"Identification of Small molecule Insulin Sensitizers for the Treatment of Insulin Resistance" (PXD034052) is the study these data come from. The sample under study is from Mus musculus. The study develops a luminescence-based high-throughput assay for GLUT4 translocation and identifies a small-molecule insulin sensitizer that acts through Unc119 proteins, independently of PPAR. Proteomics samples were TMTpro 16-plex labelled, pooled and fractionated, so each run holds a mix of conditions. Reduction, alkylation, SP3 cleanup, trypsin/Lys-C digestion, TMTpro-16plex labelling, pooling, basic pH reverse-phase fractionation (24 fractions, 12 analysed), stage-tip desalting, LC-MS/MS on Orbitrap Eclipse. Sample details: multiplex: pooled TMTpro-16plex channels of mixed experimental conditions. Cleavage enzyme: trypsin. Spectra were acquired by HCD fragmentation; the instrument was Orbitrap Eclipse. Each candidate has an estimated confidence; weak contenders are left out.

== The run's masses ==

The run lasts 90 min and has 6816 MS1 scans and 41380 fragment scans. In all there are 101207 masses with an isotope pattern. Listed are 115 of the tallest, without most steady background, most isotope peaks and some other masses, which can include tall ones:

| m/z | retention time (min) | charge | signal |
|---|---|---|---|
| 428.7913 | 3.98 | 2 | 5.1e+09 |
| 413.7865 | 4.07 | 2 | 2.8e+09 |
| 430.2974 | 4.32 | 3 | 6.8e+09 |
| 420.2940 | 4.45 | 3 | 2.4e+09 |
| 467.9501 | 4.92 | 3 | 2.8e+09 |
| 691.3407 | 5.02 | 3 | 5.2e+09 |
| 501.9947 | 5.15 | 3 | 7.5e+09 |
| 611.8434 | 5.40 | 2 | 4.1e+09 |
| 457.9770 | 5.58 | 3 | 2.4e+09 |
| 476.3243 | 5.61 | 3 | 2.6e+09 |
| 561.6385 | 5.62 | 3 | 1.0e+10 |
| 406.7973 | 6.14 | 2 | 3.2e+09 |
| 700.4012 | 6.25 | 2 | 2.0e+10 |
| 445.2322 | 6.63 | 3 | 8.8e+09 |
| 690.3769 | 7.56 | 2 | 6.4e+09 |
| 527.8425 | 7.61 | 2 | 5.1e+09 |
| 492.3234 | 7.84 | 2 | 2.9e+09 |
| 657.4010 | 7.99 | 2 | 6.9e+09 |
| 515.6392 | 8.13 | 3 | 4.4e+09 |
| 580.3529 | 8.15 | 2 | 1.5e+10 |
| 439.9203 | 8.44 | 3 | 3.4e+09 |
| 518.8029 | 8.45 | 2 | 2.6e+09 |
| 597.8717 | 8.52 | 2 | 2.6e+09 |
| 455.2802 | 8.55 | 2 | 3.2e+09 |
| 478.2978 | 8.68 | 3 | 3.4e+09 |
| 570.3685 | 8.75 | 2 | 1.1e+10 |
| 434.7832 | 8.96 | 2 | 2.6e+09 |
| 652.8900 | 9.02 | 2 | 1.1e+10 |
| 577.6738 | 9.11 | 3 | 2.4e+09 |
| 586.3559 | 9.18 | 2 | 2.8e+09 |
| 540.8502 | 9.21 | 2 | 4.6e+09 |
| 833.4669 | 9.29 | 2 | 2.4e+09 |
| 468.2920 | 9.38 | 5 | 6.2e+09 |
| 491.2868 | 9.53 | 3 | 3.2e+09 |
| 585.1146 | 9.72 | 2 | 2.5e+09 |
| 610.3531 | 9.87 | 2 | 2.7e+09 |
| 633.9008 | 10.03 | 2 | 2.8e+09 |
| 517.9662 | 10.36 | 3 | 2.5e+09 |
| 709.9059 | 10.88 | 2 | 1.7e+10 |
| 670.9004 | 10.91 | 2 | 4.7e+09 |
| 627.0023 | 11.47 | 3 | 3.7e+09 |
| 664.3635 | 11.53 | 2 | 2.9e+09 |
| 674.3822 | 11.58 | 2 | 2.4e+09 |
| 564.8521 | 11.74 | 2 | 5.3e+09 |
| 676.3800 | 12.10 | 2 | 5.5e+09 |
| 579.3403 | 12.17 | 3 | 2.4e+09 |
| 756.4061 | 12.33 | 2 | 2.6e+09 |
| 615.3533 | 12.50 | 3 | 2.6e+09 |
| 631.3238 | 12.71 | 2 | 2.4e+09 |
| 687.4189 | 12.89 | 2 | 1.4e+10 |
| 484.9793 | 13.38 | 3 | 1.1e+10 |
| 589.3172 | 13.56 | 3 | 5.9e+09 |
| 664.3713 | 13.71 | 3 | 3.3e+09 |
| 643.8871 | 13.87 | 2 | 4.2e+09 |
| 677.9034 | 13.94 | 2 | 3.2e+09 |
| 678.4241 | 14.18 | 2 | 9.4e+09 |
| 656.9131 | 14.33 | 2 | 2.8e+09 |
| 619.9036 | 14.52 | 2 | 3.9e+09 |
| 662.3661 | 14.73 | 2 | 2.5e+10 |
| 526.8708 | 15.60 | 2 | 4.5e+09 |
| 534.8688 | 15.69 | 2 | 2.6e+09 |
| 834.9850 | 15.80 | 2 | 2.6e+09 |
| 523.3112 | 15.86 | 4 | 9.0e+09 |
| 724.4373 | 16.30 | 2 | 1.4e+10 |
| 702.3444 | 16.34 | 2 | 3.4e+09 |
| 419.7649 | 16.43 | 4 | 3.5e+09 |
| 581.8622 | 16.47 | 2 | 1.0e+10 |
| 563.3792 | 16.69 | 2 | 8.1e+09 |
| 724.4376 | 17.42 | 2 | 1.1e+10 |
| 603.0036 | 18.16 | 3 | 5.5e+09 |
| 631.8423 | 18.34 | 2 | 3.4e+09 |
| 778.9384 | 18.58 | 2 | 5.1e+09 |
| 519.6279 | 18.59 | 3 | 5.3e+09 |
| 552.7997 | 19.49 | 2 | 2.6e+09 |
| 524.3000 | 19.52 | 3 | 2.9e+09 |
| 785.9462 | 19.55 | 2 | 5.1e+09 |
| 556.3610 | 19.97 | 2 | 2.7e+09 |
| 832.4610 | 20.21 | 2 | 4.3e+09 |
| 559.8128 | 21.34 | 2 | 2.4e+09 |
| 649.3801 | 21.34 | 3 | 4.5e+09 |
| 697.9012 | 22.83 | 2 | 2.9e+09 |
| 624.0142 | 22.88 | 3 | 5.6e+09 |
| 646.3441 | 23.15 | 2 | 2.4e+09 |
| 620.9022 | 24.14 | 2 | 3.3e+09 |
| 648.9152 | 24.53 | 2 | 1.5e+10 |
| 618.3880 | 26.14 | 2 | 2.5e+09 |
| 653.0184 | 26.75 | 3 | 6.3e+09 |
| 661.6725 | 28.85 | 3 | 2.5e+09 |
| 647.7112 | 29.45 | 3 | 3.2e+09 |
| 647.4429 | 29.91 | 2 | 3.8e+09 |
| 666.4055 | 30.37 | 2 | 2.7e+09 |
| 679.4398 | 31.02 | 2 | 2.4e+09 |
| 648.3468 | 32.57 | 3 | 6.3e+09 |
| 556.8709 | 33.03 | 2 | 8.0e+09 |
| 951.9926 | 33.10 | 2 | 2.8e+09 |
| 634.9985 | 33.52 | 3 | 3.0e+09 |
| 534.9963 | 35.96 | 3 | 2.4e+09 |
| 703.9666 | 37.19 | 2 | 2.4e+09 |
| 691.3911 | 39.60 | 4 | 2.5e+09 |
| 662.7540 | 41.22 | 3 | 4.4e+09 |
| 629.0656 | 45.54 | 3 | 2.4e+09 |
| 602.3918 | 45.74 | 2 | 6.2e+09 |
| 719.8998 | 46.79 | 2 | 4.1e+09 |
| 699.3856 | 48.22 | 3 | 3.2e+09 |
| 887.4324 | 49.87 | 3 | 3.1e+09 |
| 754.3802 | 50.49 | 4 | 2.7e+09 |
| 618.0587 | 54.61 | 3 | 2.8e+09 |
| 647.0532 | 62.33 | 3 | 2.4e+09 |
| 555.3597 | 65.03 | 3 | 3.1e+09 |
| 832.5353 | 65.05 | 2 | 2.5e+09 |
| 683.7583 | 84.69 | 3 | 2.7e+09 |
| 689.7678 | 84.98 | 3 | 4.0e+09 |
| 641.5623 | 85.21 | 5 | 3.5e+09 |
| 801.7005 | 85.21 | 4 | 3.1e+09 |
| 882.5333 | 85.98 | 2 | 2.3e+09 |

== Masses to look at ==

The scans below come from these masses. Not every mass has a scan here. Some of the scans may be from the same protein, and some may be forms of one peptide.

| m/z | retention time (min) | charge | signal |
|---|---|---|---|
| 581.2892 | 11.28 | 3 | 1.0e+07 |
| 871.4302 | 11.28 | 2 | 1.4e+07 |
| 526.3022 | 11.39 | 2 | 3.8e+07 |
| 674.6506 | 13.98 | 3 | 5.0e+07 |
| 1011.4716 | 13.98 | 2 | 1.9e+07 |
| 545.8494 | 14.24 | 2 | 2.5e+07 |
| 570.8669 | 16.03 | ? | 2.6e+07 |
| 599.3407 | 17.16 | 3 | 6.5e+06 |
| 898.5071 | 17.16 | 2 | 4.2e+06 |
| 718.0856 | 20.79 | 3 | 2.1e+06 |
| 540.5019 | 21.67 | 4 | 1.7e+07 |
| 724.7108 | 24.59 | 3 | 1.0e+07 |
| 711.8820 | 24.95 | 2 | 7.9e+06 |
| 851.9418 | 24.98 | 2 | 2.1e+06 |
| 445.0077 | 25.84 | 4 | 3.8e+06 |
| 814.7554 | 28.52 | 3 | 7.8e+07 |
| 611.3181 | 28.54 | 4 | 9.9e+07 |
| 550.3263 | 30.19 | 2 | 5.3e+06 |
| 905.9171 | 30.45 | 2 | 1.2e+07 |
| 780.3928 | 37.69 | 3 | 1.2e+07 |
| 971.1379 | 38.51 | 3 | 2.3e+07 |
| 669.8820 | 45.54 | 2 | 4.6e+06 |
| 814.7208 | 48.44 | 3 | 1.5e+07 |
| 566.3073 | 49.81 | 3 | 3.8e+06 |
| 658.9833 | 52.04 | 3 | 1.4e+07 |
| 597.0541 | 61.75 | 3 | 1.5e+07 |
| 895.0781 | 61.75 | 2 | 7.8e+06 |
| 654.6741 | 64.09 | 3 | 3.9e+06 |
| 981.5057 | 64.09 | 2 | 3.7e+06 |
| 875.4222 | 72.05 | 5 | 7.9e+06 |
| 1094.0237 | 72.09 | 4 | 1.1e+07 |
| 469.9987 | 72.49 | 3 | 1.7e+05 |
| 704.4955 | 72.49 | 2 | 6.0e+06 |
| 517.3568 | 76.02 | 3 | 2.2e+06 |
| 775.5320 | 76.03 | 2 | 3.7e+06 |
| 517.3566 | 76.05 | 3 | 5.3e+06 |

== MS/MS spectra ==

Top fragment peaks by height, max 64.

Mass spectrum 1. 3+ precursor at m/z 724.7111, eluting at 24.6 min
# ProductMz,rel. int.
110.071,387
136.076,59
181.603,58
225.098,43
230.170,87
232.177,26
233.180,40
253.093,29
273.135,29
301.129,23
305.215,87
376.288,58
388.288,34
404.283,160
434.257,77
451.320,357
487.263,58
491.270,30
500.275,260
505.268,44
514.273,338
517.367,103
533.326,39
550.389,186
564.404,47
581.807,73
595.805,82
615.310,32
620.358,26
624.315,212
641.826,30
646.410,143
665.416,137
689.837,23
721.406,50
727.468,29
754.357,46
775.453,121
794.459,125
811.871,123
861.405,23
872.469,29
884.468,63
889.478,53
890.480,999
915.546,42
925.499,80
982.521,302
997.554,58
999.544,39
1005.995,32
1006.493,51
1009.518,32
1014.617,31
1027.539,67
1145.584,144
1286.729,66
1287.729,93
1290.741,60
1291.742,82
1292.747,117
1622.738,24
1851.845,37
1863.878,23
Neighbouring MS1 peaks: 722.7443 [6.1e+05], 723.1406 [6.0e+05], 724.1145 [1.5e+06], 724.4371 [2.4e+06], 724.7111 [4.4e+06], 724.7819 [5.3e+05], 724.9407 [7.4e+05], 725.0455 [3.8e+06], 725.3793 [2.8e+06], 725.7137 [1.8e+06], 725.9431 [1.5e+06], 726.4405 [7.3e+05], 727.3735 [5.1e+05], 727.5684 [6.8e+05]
ID: [TMTpro]-VLEEDHYGMEDVK[TMTpro] (very strong)
Annotation: 451.320 = y_1, 550.389 = y_2, 665.416 = y_3, 794.459 = y_4, 925.499 = y_5, 982.521 = y_6, 1145.584 = y_7, 641.826 = y_8^2+, 404.283 = b_1, 517.367 = b_2, 646.410 = b_3, 775.453 = b_4, 890.480 = b_5, 1027.539 = b_6, 514.273 = b_6^2+, 595.805 = b_7^2+, 624.315 = b_8^2+, 689.837 = b_9^2+, 754.357 = b_10^2+, 1622.738 = b_11, 811.871 = b_11^2+, 861.405 = b_12^2+, 872.469 = b_5-18, 505.268 = b_6-18^2+, 615.310 = b_8-18^2+, 376.288 = a_1, 999.544 = a_6, 225.098 = internal DH-28, 253.093 = internal DH, 273.135 = internal HY-28, 301.129 = internal HY, 110.071 = imm. H, 136.076 = imm. Y, 305.215 = whole tag

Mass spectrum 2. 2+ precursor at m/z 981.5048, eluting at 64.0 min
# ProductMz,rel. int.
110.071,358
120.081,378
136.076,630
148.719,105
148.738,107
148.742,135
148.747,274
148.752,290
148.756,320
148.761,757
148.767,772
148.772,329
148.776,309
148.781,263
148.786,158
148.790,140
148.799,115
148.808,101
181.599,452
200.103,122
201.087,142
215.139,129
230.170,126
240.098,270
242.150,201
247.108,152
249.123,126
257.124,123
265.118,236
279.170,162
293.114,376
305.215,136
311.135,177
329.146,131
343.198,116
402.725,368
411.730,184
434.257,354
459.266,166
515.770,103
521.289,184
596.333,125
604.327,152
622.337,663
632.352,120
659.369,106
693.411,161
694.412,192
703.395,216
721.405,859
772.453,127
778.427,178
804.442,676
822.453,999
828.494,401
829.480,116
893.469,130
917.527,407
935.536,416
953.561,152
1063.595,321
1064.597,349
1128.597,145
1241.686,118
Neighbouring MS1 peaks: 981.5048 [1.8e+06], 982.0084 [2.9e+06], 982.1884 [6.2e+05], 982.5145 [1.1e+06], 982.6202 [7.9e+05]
ID: [TMTpro]-ESTVTLQQAEYEFL (very strong)
Annotation: 279.170 = y_2, 434.257 = b_1, 521.289 = b_2, 622.337 = b_3, 721.405 = b_4, 822.453 = b_5, 935.536 = b_6, 1063.595 = b_7, 604.327 = b_3-18, 703.395 = b_4-18, 804.442 = b_5-18, 917.527 = b_6-18, 693.411 = a_4, 311.135 = internal QAE-18, 329.146 = internal QAE, 343.198 = internal TLQ, 120.081 = imm. F, 136.076 = imm. Y, 305.215 = whole tag, 1064.597 = b_7 M+1

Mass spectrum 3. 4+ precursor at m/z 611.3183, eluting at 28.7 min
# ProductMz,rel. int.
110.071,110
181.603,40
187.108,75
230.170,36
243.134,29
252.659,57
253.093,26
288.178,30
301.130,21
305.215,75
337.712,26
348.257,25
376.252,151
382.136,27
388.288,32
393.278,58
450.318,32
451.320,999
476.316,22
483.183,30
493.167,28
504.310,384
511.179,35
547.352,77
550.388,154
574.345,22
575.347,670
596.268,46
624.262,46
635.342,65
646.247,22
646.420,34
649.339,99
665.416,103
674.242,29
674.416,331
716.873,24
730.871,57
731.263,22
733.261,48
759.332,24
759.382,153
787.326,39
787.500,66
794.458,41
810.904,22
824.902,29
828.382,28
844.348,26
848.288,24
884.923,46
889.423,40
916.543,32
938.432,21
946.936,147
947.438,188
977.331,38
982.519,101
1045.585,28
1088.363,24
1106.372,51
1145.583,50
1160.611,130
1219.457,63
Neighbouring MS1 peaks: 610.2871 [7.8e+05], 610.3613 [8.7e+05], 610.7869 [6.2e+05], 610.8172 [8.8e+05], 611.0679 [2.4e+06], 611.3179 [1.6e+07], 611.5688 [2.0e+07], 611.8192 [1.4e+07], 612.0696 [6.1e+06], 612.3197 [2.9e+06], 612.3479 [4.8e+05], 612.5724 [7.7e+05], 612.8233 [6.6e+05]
Compared with scan 1, this peptide measures about 270.13 Da heavier. The peaks in common include that scan's y_1, y_2, y_3, y_4, y_6 and y_7. Shifted by that mass: that scan's b_1 to 674.416 (b_4 here), b_2 to 787.500 (b_5 here), b_3 to 916.543 (b_6 here), b_4 to 1045.585 (b_7 here), b_5 to 1160.611 (b_8 here).
ID: [TMTpro]-AQAVLEEDHYGMEDVK[TMTpro] (very strong)
Annotation: 451.320 = y_1, 550.388 = y_2, 665.416 = y_3, 794.458 = y_4, 982.519 = y_6, 1145.583 = y_7, 828.382 = y_11^2+, 884.923 = y_12^2+, 376.252 = b_1, 504.310 = b_2, 575.347 = b_3, 674.416 = b_4, 787.500 = b_5, 916.543 = b_6, 1045.585 = b_7, 1160.611 = b_8, 649.339 = b_9^2+, 730.871 = b_10^2+, 759.382 = b_11^2+, 824.902 = b_12^2+, 889.423 = b_13^2+, 946.936 = b_14^2+, 938.432 = b_14-17^2+, 348.257 = a_1, 476.316 = a_2, 547.352 = a_3, 646.420 = a_4, 243.134 = internal LE, 253.093 = internal DH, 301.130 = internal HY, 382.136 = internal EDH, 511.179 = internal EEDH, 110.071 = imm. H, 305.215 = whole tag, 947.438 = b_14^2+ M+1

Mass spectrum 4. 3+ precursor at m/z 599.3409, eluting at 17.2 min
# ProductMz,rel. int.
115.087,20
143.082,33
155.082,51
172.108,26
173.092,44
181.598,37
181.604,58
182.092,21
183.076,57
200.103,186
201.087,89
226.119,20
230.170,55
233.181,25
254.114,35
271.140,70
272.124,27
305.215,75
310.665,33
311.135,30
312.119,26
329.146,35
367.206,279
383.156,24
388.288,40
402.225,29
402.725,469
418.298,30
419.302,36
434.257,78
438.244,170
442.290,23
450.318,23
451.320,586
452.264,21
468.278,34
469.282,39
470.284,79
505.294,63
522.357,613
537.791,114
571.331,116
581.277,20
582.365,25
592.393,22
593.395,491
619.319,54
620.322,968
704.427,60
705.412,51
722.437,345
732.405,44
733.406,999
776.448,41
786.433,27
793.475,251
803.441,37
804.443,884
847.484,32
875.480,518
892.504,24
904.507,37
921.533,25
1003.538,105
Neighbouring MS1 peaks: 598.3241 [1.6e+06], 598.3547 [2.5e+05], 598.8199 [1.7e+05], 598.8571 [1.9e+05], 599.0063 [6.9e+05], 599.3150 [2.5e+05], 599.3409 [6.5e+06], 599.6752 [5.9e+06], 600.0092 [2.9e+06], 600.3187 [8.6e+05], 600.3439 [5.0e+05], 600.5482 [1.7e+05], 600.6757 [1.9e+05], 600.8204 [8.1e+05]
ID: [TMTpro]-EADLAAQAEAAK[TMTpro] (very strong)
Annotation: 451.320 = y_1, 522.357 = y_2, 593.395 = y_3, 722.437 = y_4, 793.475 = y_5, 921.533 = y_6, 434.257 = b_1, 505.294 = b_2, 620.322 = b_3, 733.406 = b_4, 804.443 = b_5, 875.480 = b_6, 1003.538 = b_7, 704.427 = y_4-18, 705.412 = y_4-17, 776.448 = y_5-17, 904.507 = y_6-17, 452.264 = y_6-18^2+, 786.433 = b_5-18, 847.484 = a_6, 115.087 = internal AA-28, 143.082 = internal AA, 172.108 = internal AQ-28, 173.092 = internal AE-28, 183.076 = internal AE-18, 200.103 = internal AQ, 201.087 = internal AE, 254.114 = internal AEA-18, 271.140 = internal AAQ, 272.124 = internal AEA, 311.135 = internal QAE-18, 329.146 = internal QAE, 305.215 = whole tag

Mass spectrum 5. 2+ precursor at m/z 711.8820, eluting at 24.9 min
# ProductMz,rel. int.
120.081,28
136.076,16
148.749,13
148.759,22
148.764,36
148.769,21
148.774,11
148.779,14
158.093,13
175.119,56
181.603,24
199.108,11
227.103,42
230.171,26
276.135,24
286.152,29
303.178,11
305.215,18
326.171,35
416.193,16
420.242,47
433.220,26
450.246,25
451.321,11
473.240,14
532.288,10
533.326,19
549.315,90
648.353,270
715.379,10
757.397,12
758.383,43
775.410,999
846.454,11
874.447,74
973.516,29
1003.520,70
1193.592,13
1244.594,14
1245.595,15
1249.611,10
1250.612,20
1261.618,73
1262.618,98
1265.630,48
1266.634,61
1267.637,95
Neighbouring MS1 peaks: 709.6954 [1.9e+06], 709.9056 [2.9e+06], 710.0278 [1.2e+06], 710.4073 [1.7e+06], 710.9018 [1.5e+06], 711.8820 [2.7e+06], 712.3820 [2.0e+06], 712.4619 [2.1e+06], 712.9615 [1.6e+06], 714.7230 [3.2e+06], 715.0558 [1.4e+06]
ID: [TMTpro]-DLDPEVFQR (very strong)
Annotation: 175.119 = y_1, 303.178 = y_2, 450.246 = y_3, 549.315 = y_4, 775.410 = y_6, 1003.520 = y_8, 420.242 = b_1, 533.326 = b_2, 648.353 = b_3, 874.447 = b_5, 973.516 = b_6, 158.093 = y_1-17, 286.152 = y_2-17, 433.220 = y_3-17, 532.288 = y_4-17, 757.397 = y_6-18, 758.383 = y_6-17, 846.454 = a_5, 199.108 = internal PE-28, 227.103 = internal PE, 276.135 = internal FQ, 326.171 = internal LDP, 473.240 = internal PEVF, 120.081 = imm. F, 305.215 = whole tag

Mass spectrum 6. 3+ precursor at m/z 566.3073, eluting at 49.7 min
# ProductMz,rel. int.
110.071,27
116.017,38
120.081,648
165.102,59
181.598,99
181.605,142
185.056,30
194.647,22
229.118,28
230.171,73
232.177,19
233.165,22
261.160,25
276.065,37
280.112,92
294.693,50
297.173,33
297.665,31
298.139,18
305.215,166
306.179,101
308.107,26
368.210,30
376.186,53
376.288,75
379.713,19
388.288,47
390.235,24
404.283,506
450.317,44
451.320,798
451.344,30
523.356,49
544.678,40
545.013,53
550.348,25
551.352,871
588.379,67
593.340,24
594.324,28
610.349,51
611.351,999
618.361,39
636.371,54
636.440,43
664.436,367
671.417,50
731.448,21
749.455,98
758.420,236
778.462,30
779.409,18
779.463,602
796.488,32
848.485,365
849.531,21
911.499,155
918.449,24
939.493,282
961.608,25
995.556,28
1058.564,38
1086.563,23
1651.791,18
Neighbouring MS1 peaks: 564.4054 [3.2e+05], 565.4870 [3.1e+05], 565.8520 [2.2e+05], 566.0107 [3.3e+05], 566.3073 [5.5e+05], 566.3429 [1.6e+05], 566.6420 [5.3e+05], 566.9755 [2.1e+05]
ID: [TMTpro]-VFLDC[Carbamidomethyl]FC[Carbamidomethyl]K[TMTpro] (very strong)
Annotation: 451.320 = y_1, 611.351 = y_2, 306.179 = y_2^2+, 758.420 = y_3, 379.713 = y_3^2+, 918.449 = y_4, 404.283 = b_1, 551.352 = b_2, 664.436 = b_3, 779.463 = b_4, 939.493 = b_5, 1086.563 = b_6, 593.340 = y_2-18, 594.324 = y_2-17, 297.665 = y_2-17^2+, 376.288 = a_1, 523.356 = a_2, 636.440 = a_3, 911.499 = a_5, 1058.564 = a_6, 229.118 = internal LD, 233.165 = internal FL-28, 261.160 = internal FL, 276.065 = internal DC[Carbamidomethyl], 280.112 = internal C[Carbamidomethyl]F-28, 308.107 = internal C[Carbamidomethyl]F, 376.186 = internal FLD, 120.081 = imm. F, 305.215 = whole tag

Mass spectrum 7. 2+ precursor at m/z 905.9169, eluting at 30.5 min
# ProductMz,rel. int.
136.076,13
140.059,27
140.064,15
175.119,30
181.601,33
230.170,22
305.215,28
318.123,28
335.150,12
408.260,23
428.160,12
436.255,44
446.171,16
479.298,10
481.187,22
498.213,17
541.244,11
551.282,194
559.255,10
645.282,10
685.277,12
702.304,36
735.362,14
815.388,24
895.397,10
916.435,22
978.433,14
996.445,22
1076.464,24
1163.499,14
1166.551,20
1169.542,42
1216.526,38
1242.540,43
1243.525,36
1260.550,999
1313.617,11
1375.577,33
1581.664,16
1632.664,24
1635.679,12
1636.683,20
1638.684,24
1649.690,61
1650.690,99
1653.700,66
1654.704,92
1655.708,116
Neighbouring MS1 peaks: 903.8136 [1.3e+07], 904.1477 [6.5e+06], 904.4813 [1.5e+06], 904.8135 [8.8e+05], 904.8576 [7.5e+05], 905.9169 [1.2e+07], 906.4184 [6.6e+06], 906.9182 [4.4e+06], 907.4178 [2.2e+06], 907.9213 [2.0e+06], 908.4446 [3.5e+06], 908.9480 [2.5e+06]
ID: [TMTpro]-MDPSC[Carbamidomethyl]TIGFYC[Carbamidomethyl]R (very strong)
Annotation: 175.119 = y_1, 335.150 = y_2, 498.213 = y_3, 645.282 = y_4, 702.304 = y_5, 815.388 = y_6, 916.435 = y_7, 1076.464 = y_8, 1163.499 = y_9, 1260.550 = y_10, 1375.577 = y_11, 436.255 = b_1, 551.282 = b_2, 735.362 = b_4, 895.397 = b_5, 996.445 = b_6, 1166.551 = b_8, 1313.617 = b_9, 318.123 = y_2-17, 481.187 = y_3-17, 685.277 = y_5-17, 1242.540 = y_10-18, 1243.525 = y_10-17, 978.433 = b_6-18, 408.260 = a_1, 446.171 = internal PSC[Carbamidomethyl]T, 559.255 = internal PSC[Carbamidomethyl]TI, 136.076 = imm. Y, 305.215 = whole tag

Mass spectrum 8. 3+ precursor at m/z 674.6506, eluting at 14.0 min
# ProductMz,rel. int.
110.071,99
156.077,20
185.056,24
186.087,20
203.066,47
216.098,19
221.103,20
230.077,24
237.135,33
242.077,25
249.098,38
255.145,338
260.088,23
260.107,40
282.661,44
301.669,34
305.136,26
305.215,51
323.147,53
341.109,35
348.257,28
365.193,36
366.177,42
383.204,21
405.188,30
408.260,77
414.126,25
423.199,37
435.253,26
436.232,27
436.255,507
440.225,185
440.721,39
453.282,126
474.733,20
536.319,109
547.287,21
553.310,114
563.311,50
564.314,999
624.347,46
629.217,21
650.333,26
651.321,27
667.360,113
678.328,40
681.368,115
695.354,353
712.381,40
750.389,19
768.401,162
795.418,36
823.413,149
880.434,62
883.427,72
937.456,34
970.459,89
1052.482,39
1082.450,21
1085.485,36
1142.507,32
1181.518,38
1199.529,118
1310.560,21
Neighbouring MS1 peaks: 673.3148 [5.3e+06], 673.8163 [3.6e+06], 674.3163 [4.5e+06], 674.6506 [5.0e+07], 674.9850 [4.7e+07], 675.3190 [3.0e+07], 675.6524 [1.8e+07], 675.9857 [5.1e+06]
ID: [TMTpro]-MQMQGGDSDSGALGQHV (very strong)
Annotation: 255.145 = y_2, 383.204 = y_3, 440.225 = y_4, 553.310 = y_5, 624.347 = y_6, 681.368 = y_7, 768.401 = y_8, 883.427 = y_9, 970.459 = y_10, 1085.485 = y_11, 1142.507 = y_12, 1199.529 = y_13, 436.255 = b_1, 564.314 = b_2, 695.354 = b_3, 823.413 = b_4, 880.434 = b_5, 937.456 = b_6, 1052.482 = b_7, 237.135 = y_2-18, 365.193 = y_3-18, 366.177 = y_3-17, 423.199 = y_4-17, 750.389 = y_8-18, 1181.518 = y_13-18, 1310.560 = y_14-17, 547.287 = b_2-17, 678.328 = b_3-17, 408.260 = a_1, 536.319 = a_2, 667.360 = a_3, 795.418 = a_4, 185.056 = internal DS-18, 186.087 = internal QG, 203.066 = internal DS, 216.098 = internal SGA, 230.077 = internal GGD, 242.077 = internal GDS-18, 260.088 = internal GDS, 260.107 = internal QM, 323.147 = internal GQH, 436.232 = internal LGQH, 110.071 = imm. H, 305.215 = whole tag

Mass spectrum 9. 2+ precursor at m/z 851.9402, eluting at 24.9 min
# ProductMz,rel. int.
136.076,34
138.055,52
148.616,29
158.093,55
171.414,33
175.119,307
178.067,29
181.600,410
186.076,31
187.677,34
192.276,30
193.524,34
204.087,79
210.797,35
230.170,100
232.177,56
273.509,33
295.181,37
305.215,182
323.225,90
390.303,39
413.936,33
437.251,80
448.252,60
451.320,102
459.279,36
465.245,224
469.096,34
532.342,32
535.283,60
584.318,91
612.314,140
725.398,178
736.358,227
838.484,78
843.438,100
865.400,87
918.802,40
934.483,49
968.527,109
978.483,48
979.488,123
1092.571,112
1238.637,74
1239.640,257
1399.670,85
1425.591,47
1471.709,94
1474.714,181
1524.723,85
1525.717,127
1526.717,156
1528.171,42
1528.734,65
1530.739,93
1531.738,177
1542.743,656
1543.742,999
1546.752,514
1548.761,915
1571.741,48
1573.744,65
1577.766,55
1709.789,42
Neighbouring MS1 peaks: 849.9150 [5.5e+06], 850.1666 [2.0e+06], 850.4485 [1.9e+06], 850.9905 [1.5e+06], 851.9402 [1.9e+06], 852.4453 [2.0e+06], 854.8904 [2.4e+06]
ID: [TMTpro]-C[Carbamidomethyl]FLLESNSSSVR (very strong)
Annotation: 175.119 = y_1, 448.252 = y_4, 535.283 = y_5, 736.358 = y_7, 865.400 = y_8, 978.483 = y_9, 1238.637 = y_11, 465.245 = b_1, 612.314 = b_2, 725.398 = b_3, 838.484 = b_4, 158.093 = y_1-17, 437.251 = a_1, 584.318 = a_2, 305.215 = whole tag

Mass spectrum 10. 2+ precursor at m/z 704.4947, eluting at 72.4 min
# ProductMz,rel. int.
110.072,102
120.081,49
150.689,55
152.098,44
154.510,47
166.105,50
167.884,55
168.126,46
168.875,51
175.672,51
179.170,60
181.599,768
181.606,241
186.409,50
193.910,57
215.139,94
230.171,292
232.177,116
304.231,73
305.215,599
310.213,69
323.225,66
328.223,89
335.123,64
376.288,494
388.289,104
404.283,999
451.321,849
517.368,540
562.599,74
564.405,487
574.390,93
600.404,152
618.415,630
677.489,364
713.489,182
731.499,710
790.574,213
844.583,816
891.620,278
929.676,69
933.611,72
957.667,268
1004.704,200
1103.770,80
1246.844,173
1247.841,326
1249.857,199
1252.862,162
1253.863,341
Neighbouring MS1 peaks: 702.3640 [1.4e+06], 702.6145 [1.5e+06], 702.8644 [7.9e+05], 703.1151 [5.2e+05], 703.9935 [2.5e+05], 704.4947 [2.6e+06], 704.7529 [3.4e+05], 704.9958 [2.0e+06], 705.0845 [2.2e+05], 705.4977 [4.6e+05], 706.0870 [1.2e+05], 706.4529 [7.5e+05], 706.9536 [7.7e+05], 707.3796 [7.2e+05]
ID: [TMTpro]-VLTLLIK[TMTpro] (very strong)
Annotation: 451.321 = y_1, 564.405 = y_2, 677.489 = y_3, 790.574 = y_4, 891.620 = y_5, 1004.704 = y_6, 404.283 = b_1, 517.368 = b_2, 618.415 = b_3, 731.499 = b_4, 844.583 = b_5, 957.667 = b_6, 600.404 = b_3-18, 713.489 = b_4-18, 376.288 = a_1, 929.676 = a_6, 215.139 = internal LT, 310.213 = internal LTL-18, 328.223 = internal LTL, 305.215 = whole tag

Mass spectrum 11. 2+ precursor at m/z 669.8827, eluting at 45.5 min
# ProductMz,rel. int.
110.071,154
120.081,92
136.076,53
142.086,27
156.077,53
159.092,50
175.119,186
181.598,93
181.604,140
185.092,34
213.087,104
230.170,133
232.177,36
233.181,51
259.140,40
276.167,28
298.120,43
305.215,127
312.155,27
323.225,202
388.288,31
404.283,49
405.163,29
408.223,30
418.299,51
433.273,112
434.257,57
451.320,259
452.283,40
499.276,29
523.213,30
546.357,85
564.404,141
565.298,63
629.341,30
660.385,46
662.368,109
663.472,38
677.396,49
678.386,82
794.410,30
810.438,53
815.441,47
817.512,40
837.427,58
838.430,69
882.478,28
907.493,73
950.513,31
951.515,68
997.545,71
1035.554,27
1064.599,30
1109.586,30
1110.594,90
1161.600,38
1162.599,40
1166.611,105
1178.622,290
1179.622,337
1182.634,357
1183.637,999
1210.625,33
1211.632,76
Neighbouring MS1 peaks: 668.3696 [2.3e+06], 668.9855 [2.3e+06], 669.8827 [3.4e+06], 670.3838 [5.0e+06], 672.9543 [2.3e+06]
ID: [TMTpro]-QLMC[Carbamidomethyl]LLTR (strong)
Annotation: 175.119 = y_1, 276.167 = y_2, 662.368 = y_5, 433.273 = b_1, 546.357 = b_2, 677.396 = b_3, 837.427 = b_4, 950.513 = b_5, 259.140 = y_2-17, 305.215 = whole tag

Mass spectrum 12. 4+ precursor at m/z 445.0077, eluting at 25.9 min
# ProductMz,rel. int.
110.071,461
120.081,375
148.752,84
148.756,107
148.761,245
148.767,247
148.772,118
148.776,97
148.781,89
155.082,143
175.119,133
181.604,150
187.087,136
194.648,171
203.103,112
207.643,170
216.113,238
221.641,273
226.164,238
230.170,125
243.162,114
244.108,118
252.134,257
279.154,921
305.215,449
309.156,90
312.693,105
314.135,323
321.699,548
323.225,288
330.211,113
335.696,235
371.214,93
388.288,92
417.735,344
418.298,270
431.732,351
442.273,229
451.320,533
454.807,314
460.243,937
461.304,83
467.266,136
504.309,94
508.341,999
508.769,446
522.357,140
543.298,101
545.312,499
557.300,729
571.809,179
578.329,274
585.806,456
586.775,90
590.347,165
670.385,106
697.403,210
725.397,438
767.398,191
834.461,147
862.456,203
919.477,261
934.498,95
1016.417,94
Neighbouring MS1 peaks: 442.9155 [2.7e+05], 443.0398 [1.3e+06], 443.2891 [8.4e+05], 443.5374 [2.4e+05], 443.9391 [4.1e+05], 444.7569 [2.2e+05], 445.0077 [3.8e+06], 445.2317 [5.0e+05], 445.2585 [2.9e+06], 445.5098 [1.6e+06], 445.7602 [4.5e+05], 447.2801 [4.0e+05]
ID: [TMTpro]-LC[Carbamidomethyl]FHGPPGVGK[TMTpro] (very strong)
Annotation: 451.320 = y_1, 226.164 = y_1^2+, 508.341 = y_2, 418.298 = b_1, 578.329 = b_2, 725.397 = b_3, 862.456 = b_4, 431.732 = b_4^2+, 919.477 = b_5, 460.243 = b_5^2+, 508.769 = b_6^2+, 557.300 = b_7^2+, 585.806 = b_8^2+, 697.403 = a_3, 834.461 = a_4, 155.082 = internal GP, 252.134 = internal GPP, 309.156 = internal GPPG, 110.071 = imm. H, 120.081 = imm. F, 305.215 = whole tag

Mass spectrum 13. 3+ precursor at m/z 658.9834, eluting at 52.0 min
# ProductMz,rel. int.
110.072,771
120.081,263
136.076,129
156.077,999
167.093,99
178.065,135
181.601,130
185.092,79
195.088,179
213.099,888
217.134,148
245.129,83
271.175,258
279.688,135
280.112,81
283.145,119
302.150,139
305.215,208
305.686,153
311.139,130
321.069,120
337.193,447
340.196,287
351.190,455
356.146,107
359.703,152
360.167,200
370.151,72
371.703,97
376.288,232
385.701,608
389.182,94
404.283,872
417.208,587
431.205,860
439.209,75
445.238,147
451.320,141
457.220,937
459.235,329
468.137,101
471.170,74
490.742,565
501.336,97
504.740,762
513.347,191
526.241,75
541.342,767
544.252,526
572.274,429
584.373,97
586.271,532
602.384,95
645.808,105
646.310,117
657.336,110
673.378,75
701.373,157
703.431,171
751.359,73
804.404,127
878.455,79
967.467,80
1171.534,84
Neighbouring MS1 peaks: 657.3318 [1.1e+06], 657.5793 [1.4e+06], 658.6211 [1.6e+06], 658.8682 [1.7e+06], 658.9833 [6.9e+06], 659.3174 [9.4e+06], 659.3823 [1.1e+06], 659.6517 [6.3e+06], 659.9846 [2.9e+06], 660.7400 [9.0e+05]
ID: [TMTpro]-VHC[Carbamidomethyl]C[Carbamidomethyl]FYFISPFGH (very strong)
Annotation: 156.077 = y_1, 213.099 = y_2, 360.167 = y_3, 457.220 = y_4, 544.252 = y_5, 657.336 = y_6, 804.404 = y_7, 967.467 = y_8, 404.283 = b_1, 541.342 = b_2, 271.175 = b_2^2+, 701.373 = b_3, 351.190 = b_3^2+, 431.205 = b_4^2+, 504.740 = b_5^2+, 1171.534 = b_6, 586.271 = b_6^2+, 195.088 = y_2-18, 439.209 = y_4-18, 526.241 = y_5-18, 376.288 = a_1, 513.347 = a_2, 673.378 = a_3, 185.092 = internal SP, 217.134 = internal PF-28, 245.129 = internal PF, 283.145 = internal FY-28, 302.150 = internal PFG, 311.139 = internal FY, 321.069 = internal C[Carbamidomethyl]C[Carbamidomethyl], 389.182 = internal SPFG, 468.137 = internal C[Carbamidomethyl]C[Carbamidomethyl]F, 471.170 = internal C[Carbamidomethyl]FY, 110.072 = imm. H, 120.081 = imm. F, 136.076 = imm. Y, 305.215 = whole tag

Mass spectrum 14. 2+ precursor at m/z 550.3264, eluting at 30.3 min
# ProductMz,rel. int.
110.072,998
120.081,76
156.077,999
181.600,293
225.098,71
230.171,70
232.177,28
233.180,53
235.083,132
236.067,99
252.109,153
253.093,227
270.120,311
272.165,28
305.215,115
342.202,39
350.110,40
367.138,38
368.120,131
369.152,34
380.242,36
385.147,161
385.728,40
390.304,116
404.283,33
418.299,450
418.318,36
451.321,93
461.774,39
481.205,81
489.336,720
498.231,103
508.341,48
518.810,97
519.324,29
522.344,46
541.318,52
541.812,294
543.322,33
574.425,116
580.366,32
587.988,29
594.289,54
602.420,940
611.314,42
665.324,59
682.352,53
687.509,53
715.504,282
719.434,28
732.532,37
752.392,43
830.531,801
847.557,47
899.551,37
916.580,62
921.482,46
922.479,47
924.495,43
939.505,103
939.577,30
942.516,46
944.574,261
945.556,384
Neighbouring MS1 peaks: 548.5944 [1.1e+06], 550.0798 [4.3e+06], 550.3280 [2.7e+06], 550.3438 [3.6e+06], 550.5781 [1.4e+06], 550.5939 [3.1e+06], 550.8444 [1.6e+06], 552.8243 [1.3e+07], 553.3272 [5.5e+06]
ID: [TMTpro]-LALLDNH (very strong)
Annotation: 156.077 = y_1, 270.120 = y_2, 385.147 = y_3, 498.231 = y_4, 611.314 = y_5, 682.352 = y_6, 418.299 = b_1, 489.336 = b_2, 602.420 = b_3, 715.504 = b_4, 830.531 = b_5, 944.574 = b_6, 252.109 = y_2-18, 253.093 = y_2-17, 367.138 = y_3-18, 368.120 = y_3-17, 481.205 = y_4-17, 594.289 = y_5-17, 665.324 = y_6-17, 390.304 = a_1, 574.425 = a_3, 687.509 = a_4, 916.580 = a_6, 541.318 = p-18^2+, 541.812 = p-17^2+, 342.202 = internal LLD, 110.072 = imm. H, 305.215 = whole tag

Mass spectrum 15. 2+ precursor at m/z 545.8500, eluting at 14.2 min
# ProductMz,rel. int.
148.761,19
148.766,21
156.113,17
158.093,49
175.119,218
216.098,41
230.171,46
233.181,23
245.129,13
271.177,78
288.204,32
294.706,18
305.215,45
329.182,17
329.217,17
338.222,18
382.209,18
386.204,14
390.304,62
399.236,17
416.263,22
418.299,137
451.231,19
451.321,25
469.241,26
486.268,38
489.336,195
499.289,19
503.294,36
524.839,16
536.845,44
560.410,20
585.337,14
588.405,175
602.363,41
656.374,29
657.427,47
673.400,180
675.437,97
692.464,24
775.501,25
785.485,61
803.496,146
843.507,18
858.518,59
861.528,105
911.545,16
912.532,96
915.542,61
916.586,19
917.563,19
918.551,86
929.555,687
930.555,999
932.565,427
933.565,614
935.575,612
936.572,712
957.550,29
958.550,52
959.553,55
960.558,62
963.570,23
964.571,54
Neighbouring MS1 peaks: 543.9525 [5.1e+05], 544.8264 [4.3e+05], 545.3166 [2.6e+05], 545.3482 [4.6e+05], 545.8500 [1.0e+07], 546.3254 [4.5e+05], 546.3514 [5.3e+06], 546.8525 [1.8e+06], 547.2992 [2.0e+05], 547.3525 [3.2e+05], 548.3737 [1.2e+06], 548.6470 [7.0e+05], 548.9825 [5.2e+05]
ID: [TMTpro]-IAVSQLR (very strong)
Annotation: 175.119 = y_1, 288.204 = y_2, 416.263 = y_3, 503.294 = y_4, 602.363 = y_5, 673.400 = y_6, 418.299 = b_1, 489.336 = b_2, 588.405 = b_3, 675.437 = b_4, 803.496 = b_5, 916.586 = b_6, 158.093 = y_1-17, 271.177 = y_2-17, 399.236 = y_3-17, 486.268 = y_4-17, 585.337 = y_5-17, 656.374 = y_6-17, 657.427 = b_4-18, 785.485 = b_5-18, 390.304 = a_1, 560.410 = a_3, 775.501 = a_5, 536.845 = p-18^2+, 329.182 = internal SQL, 386.204 = internal AVSQ, 305.215 = whole tag

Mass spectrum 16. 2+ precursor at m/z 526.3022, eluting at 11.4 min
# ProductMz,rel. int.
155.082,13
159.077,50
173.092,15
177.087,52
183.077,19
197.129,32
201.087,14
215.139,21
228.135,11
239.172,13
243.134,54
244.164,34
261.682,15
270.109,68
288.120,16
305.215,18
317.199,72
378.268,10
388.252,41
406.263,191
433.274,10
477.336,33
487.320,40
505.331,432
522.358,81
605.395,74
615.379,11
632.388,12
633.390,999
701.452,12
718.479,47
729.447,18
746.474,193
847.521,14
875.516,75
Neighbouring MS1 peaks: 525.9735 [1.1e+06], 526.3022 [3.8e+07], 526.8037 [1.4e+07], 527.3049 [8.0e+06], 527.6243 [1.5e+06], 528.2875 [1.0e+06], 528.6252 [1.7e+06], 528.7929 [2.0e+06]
ID: [TMTpro]-TVQIEAS (strong)
Annotation: 177.087 = y_2, 406.263 = b_1, 505.331 = b_2, 633.390 = b_3, 746.474 = b_4, 875.516 = b_5, 159.077 = y_2-18, 288.120 = y_3-18, 487.320 = b_2-18, 615.379 = b_3-18, 729.447 = b_4-17, 378.268 = a_1, 477.336 = a_2, 605.395 = a_3, 718.479 = a_4, 847.521 = a_5, 173.092 = internal EA-28, 183.077 = internal EA-18, 201.087 = internal EA, 215.139 = internal IE-28, 228.135 = internal VQ, 243.134 = internal IE, 305.215 = whole tag

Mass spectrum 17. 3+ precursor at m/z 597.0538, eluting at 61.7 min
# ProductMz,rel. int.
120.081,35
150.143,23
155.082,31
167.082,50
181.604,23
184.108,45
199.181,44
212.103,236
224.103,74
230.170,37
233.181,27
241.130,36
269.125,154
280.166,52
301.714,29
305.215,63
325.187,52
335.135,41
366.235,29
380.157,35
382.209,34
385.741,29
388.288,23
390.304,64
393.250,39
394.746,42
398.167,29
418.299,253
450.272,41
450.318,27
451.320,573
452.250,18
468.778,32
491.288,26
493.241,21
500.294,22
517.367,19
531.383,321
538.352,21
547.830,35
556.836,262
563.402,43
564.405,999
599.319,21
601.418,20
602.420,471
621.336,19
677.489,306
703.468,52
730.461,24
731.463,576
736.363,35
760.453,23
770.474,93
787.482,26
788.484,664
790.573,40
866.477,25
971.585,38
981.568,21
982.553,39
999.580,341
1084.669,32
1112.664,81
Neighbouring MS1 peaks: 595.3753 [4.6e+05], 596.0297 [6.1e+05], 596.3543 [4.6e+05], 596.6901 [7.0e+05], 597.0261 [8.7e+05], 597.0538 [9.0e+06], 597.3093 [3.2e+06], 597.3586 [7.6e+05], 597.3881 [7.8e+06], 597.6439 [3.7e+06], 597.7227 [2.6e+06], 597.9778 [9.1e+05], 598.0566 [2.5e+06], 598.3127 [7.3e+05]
ID: [TMTpro]-ILAEGPNLIIK[TMTpro] (very strong)
Annotation: 451.320 = y_1, 564.405 = y_2, 677.489 = y_3, 790.573 = y_4, 418.299 = b_1, 531.383 = b_2, 602.420 = b_3, 731.463 = b_4, 788.484 = b_5, 999.580 = b_7, 1112.664 = b_8, 770.474 = b_5-18, 981.568 = b_7-18, 982.553 = b_7-17, 390.304 = a_1, 703.468 = a_4, 971.585 = a_7, 1084.669 = a_8, 155.082 = internal GP, 184.108 = internal PN-28, 212.103 = internal PN, 269.125 = internal GPN, 325.187 = internal PNL, 382.209 = internal GPNL, 398.167 = internal EGPN, 305.215 = whole tag

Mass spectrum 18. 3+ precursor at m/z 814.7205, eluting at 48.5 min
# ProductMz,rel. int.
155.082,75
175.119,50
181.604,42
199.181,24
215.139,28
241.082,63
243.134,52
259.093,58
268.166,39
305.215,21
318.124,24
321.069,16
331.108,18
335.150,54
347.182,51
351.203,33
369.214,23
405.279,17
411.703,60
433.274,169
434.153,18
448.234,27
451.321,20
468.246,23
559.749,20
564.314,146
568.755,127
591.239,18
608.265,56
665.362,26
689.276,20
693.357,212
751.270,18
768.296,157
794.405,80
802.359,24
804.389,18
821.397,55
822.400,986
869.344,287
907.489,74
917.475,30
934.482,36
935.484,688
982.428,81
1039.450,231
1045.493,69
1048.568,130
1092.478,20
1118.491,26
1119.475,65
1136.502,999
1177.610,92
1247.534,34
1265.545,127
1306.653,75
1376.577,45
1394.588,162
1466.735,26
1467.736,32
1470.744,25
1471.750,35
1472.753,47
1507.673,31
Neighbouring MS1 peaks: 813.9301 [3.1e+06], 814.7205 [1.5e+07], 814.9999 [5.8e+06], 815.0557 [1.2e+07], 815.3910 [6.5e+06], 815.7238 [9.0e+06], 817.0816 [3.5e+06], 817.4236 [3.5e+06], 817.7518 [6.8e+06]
ID: [TMTpro]-QMEELIEEPGLTC[Carbamidomethyl]C[Carbamidomethyl]IC[Carbamidomethyl]R (very strong)
Annotation: 175.119 = y_1, 335.150 = y_2, 448.234 = y_3, 608.265 = y_4, 768.296 = y_5, 869.344 = y_6, 982.428 = y_7, 1039.450 = y_8, 1136.502 = y_9, 568.755 = y_9^2+, 1265.545 = y_10, 1394.588 = y_11, 1507.673 = y_12, 433.274 = b_1, 564.314 = b_2, 693.357 = b_3, 822.400 = b_4, 935.484 = b_5, 1048.568 = b_6, 1177.610 = b_7, 1306.653 = b_8, 318.124 = y_2-17, 591.239 = y_4-17, 751.270 = y_5-17, 1118.491 = y_9-18, 1119.475 = y_9-17, 559.749 = y_9-18^2+, 1247.534 = y_10-18, 1376.577 = y_11-18, 804.389 = b_4-18, 917.475 = b_5-18, 405.279 = a_1, 665.362 = a_3, 794.405 = a_4, 907.489 = a_5, 155.082 = internal PG, 215.139 = internal LT, 241.082 = internal EE-18, 243.134 = internal EL, 259.093 = internal EE, 268.166 = internal PGL, 321.069 = internal C[Carbamidomethyl]C[Carbamidomethyl], 369.214 = internal PGLT, 434.153 = internal C[Carbamidomethyl]C[Carbamidomethyl]I, 689.276 = internal PGLTC[Carbamidomethyl]C[Carbamidomethyl], 305.215 = whole tag

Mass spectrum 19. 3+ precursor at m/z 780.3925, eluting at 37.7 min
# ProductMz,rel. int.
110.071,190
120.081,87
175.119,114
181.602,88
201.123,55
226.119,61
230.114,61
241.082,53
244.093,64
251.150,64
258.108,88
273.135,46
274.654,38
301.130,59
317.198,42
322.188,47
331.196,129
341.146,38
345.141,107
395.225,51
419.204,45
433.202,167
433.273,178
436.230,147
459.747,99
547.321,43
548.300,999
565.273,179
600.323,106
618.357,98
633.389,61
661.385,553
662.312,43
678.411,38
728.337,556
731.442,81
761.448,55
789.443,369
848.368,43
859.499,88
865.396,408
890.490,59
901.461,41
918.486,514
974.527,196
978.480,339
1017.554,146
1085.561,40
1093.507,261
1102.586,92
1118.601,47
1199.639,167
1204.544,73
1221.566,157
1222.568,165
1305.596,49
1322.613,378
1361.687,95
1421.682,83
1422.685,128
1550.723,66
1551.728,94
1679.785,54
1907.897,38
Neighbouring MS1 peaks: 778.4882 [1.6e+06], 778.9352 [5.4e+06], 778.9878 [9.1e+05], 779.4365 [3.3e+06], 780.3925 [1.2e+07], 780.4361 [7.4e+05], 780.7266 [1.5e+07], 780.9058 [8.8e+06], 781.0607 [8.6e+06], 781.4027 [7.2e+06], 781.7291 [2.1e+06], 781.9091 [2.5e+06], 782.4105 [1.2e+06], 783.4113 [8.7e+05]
ID: [TMTpro]-QDLQEVTQDLHYENFR (very strong)
Annotation: 175.119 = y_1, 322.188 = y_2, 436.230 = y_3, 565.273 = y_4, 728.337 = y_5, 865.396 = y_6, 433.202 = y_6^2+, 978.480 = y_7, 1093.507 = y_8, 1221.566 = y_9, 1322.613 = y_10, 1421.682 = y_11, 1550.723 = y_12, 433.273 = b_1, 548.300 = b_2, 661.385 = b_3, 789.443 = b_4, 918.486 = b_5, 1017.554 = b_6, 1118.601 = b_7, 1361.687 = b_9, 419.204 = y_3-17, 848.368 = y_6-17, 1204.544 = y_9-17, 1305.596 = y_10-17, 901.461 = b_5-17, 633.389 = a_3, 761.448 = a_4, 890.490 = a_5, 201.123 = internal VT, 230.114 = internal TQ, 244.093 = internal QD, 251.150 = internal LH, 258.108 = internal QE, 273.135 = internal HY-28, 301.130 = internal HY, 345.141 = internal TQD, 110.071 = imm. H, 120.081 = imm. F, 1222.568 = y_9 M+1, 1422.685 = y_11 M+1, 1551.728 = y_12 M+1

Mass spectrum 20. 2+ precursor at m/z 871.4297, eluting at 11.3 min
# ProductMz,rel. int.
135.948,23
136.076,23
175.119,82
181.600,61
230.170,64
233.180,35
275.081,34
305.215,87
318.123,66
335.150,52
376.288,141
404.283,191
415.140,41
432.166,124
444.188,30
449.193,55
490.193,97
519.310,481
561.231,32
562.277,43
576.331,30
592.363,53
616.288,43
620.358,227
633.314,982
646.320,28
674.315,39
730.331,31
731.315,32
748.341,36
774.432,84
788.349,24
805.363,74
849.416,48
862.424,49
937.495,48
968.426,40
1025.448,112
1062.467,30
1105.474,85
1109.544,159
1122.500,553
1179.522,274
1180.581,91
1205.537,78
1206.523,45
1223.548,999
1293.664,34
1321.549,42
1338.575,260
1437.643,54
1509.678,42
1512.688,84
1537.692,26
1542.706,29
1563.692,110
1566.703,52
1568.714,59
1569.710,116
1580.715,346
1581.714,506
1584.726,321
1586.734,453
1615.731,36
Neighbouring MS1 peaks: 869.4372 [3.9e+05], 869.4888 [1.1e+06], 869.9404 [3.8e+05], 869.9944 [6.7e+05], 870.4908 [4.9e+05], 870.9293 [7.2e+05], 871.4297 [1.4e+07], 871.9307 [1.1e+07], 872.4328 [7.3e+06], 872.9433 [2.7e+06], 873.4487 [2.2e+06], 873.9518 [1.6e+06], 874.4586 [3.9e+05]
ID: [TMTpro]-VDTPGYGDAINC[Carbamidomethyl]R (very strong)
Annotation: 175.119 = y_1, 335.150 = y_2, 449.193 = y_3, 562.277 = y_4, 633.314 = y_5, 748.341 = y_6, 805.363 = y_7, 968.426 = y_8, 1025.448 = y_9, 1122.500 = y_10, 1223.548 = y_11, 1338.575 = y_12, 404.283 = b_1, 519.310 = b_2, 620.358 = b_3, 774.432 = b_5, 937.495 = b_6, 1109.544 = b_8, 1180.581 = b_9, 1293.664 = b_10, 318.123 = y_2-17, 432.166 = y_3-17, 616.288 = y_5-17, 730.331 = y_6-18, 731.315 = y_6-17, 1105.474 = y_10-17, 1205.537 = y_11-18, 1206.523 = y_11-17, 1321.549 = y_12-17, 376.288 = a_1, 592.363 = a_3, 862.424 = p-18^2+, 275.081 = internal NC[Carbamidomethyl], 490.193 = internal PGYGD, 561.231 = internal PGYGDA, 136.076 = imm. Y, 305.215 = whole tag

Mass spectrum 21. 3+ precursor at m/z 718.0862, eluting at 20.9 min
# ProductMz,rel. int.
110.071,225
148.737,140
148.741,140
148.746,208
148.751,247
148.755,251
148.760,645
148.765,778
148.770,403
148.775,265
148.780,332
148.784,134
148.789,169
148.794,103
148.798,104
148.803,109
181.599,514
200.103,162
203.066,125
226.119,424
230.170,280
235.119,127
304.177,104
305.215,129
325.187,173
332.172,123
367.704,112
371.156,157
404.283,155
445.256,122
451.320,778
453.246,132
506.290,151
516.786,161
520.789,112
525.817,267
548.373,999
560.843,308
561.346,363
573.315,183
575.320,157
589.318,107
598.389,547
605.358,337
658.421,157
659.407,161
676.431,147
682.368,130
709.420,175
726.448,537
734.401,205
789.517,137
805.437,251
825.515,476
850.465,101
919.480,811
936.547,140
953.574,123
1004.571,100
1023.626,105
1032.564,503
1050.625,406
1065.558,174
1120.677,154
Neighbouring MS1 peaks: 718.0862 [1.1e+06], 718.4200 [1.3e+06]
ID: [TMTpro]-SNVEANLPPHIQPK[TMTpro] (very strong)
Annotation: 451.320 = y_1, 548.373 = y_2, 676.431 = y_3, 789.517 = y_4, 1023.626 = y_6, 1120.677 = y_7, 560.843 = y_7^2+, 506.290 = b_2, 605.358 = b_3, 734.401 = b_4, 805.437 = b_5, 919.480 = b_6, 1032.564 = b_7, 682.368 = b_10^2+, 658.421 = y_3-18, 659.407 = y_3-17, 1004.571 = a_7, 325.187 = internal NLP, 332.172 = internal PPH, 445.256 = internal LPPH, 573.315 = internal PPHIQ, 110.071 = imm. H, 305.215 = whole tag, 561.346 = y_7^2+ M+1

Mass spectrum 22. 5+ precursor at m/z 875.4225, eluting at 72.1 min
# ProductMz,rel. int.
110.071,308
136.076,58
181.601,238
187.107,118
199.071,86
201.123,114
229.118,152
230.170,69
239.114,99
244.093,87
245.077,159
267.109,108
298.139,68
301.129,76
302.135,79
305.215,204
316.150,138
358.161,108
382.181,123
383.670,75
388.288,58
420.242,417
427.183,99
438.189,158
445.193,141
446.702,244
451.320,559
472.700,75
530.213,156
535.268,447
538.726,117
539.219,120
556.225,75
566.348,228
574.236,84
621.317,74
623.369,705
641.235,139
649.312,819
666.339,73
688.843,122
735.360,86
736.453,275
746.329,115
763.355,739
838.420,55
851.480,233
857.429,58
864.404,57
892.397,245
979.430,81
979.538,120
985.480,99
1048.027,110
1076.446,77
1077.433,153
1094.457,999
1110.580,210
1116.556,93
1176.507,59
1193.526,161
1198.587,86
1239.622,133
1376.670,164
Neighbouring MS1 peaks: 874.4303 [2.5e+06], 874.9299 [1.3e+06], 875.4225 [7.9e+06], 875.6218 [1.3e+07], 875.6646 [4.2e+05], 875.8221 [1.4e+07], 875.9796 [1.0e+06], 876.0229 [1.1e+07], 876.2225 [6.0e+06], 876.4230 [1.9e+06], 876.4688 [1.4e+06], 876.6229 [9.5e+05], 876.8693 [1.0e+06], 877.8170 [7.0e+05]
ID: [TMTpro]-DDNNESDVVESLDEIYHTGTFAQIHEMQDLGDK[TMTpro] (very strong)
Annotation: 451.320 = y_1, 566.348 = y_2, 623.369 = y_3, 736.453 = y_4, 851.480 = y_5, 979.538 = y_6, 1110.580 = y_7, 1239.622 = y_8, 1376.670 = y_9, 688.843 = y_9^2+, 1048.027 = y_16^2+, 1116.556 = y_17^2+, 420.242 = b_1, 535.268 = b_2, 649.312 = b_3, 763.355 = b_4, 892.397 = b_5, 979.430 = b_6, 1094.457 = b_7, 1193.526 = b_8, 746.329 = b_4-17, 1076.446 = b_7-18, 1077.433 = b_7-17, 1176.507 = b_8-17, 621.317 = a_3, 735.360 = a_4, 864.404 = a_5, 201.123 = internal SL, 229.118 = internal VE, 239.114 = internal HT, 244.093 = internal NE, 245.077 = internal DE, 267.109 = internal HE, 298.139 = internal VES-18, 301.129 = internal YH, 302.135 = internal SDV, 316.150 = internal VES, 358.161 = internal LDE, 445.193 = internal ESLD, 110.071 = imm. H, 136.076 = imm. Y, 305.215 = whole tag

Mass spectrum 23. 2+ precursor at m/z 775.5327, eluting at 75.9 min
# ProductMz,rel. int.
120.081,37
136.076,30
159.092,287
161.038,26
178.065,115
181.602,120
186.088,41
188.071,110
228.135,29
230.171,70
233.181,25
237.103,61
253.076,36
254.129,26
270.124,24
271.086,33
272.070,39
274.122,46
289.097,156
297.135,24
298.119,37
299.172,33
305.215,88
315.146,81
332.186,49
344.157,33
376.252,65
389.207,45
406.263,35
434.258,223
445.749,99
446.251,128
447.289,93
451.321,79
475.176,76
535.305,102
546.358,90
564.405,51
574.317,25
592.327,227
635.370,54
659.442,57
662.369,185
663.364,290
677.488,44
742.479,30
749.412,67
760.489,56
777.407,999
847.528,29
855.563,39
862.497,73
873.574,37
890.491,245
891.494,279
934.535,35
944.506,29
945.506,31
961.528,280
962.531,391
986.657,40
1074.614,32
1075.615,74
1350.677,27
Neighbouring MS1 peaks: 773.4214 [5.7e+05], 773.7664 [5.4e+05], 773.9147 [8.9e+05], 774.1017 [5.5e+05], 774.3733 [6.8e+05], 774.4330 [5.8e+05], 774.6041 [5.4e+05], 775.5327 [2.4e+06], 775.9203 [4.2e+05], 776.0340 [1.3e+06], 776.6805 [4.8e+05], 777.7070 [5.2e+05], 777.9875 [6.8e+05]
Relative to scan 10, this peptide measures about 142.08 Da heavier. The peaks in common include scan 10's y_1, y_2 and y_3. Shifted by that mass: scan 10's b_1 to 546.358 (b_3 here), b_2 to 659.442 (b_4 here), b_3 to 760.489 (b_5 here), b_4 to 873.574 (b_6 here), b_5 to 986.657 (b_7 here).
ID: [TMTpro]-AAVLTLLIK[TMTpro] (strong)
Annotation: 451.321 = y_1, 564.405 = y_2, 677.488 = y_3, 376.252 = b_1, 447.289 = b_2, 546.358 = b_3, 659.442 = b_4, 760.489 = b_5, 873.574 = b_6, 986.657 = b_7, 742.479 = b_5-18, 855.563 = b_6-18, 305.215 = whole tag

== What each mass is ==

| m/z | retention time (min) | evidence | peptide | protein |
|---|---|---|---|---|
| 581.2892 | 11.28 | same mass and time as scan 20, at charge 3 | [TMTpro]-VDTPGYGDAINC[Carbamidomethyl]R | Septin2 |
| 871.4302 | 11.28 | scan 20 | [TMTpro]-VDTPGYGDAINC[Carbamidomethyl]R | Septin2 |
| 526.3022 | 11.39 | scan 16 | [TMTpro]-TVQIEAS | Septin2 |
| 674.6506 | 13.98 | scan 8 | [TMTpro]-MQMQGGDSDSGALGQHV | Septin2 |
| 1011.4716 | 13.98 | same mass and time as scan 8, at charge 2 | [TMTpro]-MQMQGGDSDSGALGQHV | Septin2 |
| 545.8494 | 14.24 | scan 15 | [TMTpro]-IAVSQLR | Lonp1 |
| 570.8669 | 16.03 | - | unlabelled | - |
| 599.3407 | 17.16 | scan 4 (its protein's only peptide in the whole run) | [TMTpro]-EADLAAQAEAAK[TMTpro] | Mrpl11 (rests on one peptide) |
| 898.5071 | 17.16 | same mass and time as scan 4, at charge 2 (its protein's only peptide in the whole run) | [TMTpro]-EADLAAQAEAAK[TMTpro] | Mrpl11 (rests on one peptide) |
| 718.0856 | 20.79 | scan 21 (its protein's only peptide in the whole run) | [TMTpro]-SNVEANLPPHIQPK[TMTpro] | Mettl21A (rests on one peptide) |
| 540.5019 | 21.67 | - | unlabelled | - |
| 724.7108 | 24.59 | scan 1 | [TMTpro]-VLEEDHYGMEDVK[TMTpro] | Lonp1 |
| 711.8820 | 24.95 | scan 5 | [TMTpro]-DLDPEVFQR | Ubr4 |
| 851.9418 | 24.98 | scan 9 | [TMTpro]-C[Carbamidomethyl]FLLESNSSSVR | Ubr4 |
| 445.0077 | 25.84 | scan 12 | [TMTpro]-LC[Carbamidomethyl]FHGPPGVGK[TMTpro] | Lonp1 |
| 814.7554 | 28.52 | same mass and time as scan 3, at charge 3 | [TMTpro]-AQAVLEEDHYGMEDVK[TMTpro] | Lonp1 |
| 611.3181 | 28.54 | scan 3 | [TMTpro]-AQAVLEEDHYGMEDVK[TMTpro] | Lonp1 |
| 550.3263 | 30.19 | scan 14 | [TMTpro]-LALLDNH | Lonp1 |
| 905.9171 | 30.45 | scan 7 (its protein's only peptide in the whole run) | [TMTpro]-MDPSC[Carbamidomethyl]TIGFYC[Carbamidomethyl]R | Atg4c (rests on one peptide) |
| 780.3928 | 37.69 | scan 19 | [TMTpro]-QDLQEVTQDLHYENFR | Septin2 |
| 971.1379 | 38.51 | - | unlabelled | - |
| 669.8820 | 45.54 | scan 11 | [TMTpro]-QLMC[Carbamidomethyl]LLTR | Ubr4 |
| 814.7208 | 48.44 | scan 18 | [TMTpro]-QMEELIEEPGLTC[Carbamidomethyl]C[Carbamidomethyl]IC[Carbamidomethyl]R | Ubr4 |
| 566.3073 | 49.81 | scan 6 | [TMTpro]-VFLDC[Carbamidomethyl]FC[Carbamidomethyl]K[TMTpro] | Ubr4 |
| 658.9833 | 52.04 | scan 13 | [TMTpro]-VHC[Carbamidomethyl]C[Carbamidomethyl]FYFISPFGH | Septin2 |
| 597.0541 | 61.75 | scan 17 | [TMTpro]-ILAEGPNLIIK[TMTpro] | Rexo2 |
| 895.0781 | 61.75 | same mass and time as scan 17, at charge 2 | [TMTpro]-ILAEGPNLIIK[TMTpro] | Rexo2 |
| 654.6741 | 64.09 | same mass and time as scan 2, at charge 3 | [TMTpro]-ESTVTLQQAEYEFL | Rexo2 |
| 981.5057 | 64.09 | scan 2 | [TMTpro]-ESTVTLQQAEYEFL | Rexo2 |
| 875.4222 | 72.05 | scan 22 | [TMTpro]-DDNNESDVVESLDEIYHTGTFAQIHEMQDLGDK[TMTpro] | Lonp1 |
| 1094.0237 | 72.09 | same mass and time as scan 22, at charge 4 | [TMTpro]-DDNNESDVVESLDEIYHTGTFAQIHEMQDLGDK[TMTpro] | Lonp1 |
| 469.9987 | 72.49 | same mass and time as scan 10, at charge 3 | [TMTpro]-VLTLLIK[TMTpro] | Lonp1 (or a close relative) |
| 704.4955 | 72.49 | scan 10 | [TMTpro]-VLTLLIK[TMTpro] | Lonp1 (or a close relative) |
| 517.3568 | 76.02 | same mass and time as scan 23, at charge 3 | [TMTpro]-AAVLTLLIK[TMTpro] | Lonp1 |
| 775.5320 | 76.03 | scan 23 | [TMTpro]-AAVLTLLIK[TMTpro] | Lonp1 |
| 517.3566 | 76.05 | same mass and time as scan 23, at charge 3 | [TMTpro]-AAVLTLLIK[TMTpro] | Lonp1 |

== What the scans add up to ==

- Scans 1, 3, 10, 12, 14, 15, 22 and 23: 8 peptides of Lon protease homolog, mitochondrial (Lonp1, Q8CGK3). These scans cover residues 159-191, 434-440, 472-487, 494-500, 508-518 and 682-690 of its 949 residues. 1 of the peptides could also come from a close relative.
- Scans 2 and 17: 2 peptides of Oligoribonuclease, mitochondrial (Rexo2, Q9D8S4). These scans cover residues 74-84 and 112-125 of its 237 residues.
- Scans 5, 6, 9, 11 and 18: 5 peptides of E3 ubiquitin-protein ligase UBR4 (Ubr4, A2AN08). These scans cover residues 2562-2570, 3411-3422, 3924-3931, 4654-4661 and 4823-4839 of its 5180 residues.
- Scans 8, 13, 16, 19 and 20: 5 peptides of Septin-2 (Septin2, P42208). These scans cover residues 78-84, 100-112, 146-158, 285-300 and 345-361 of its 361 residues.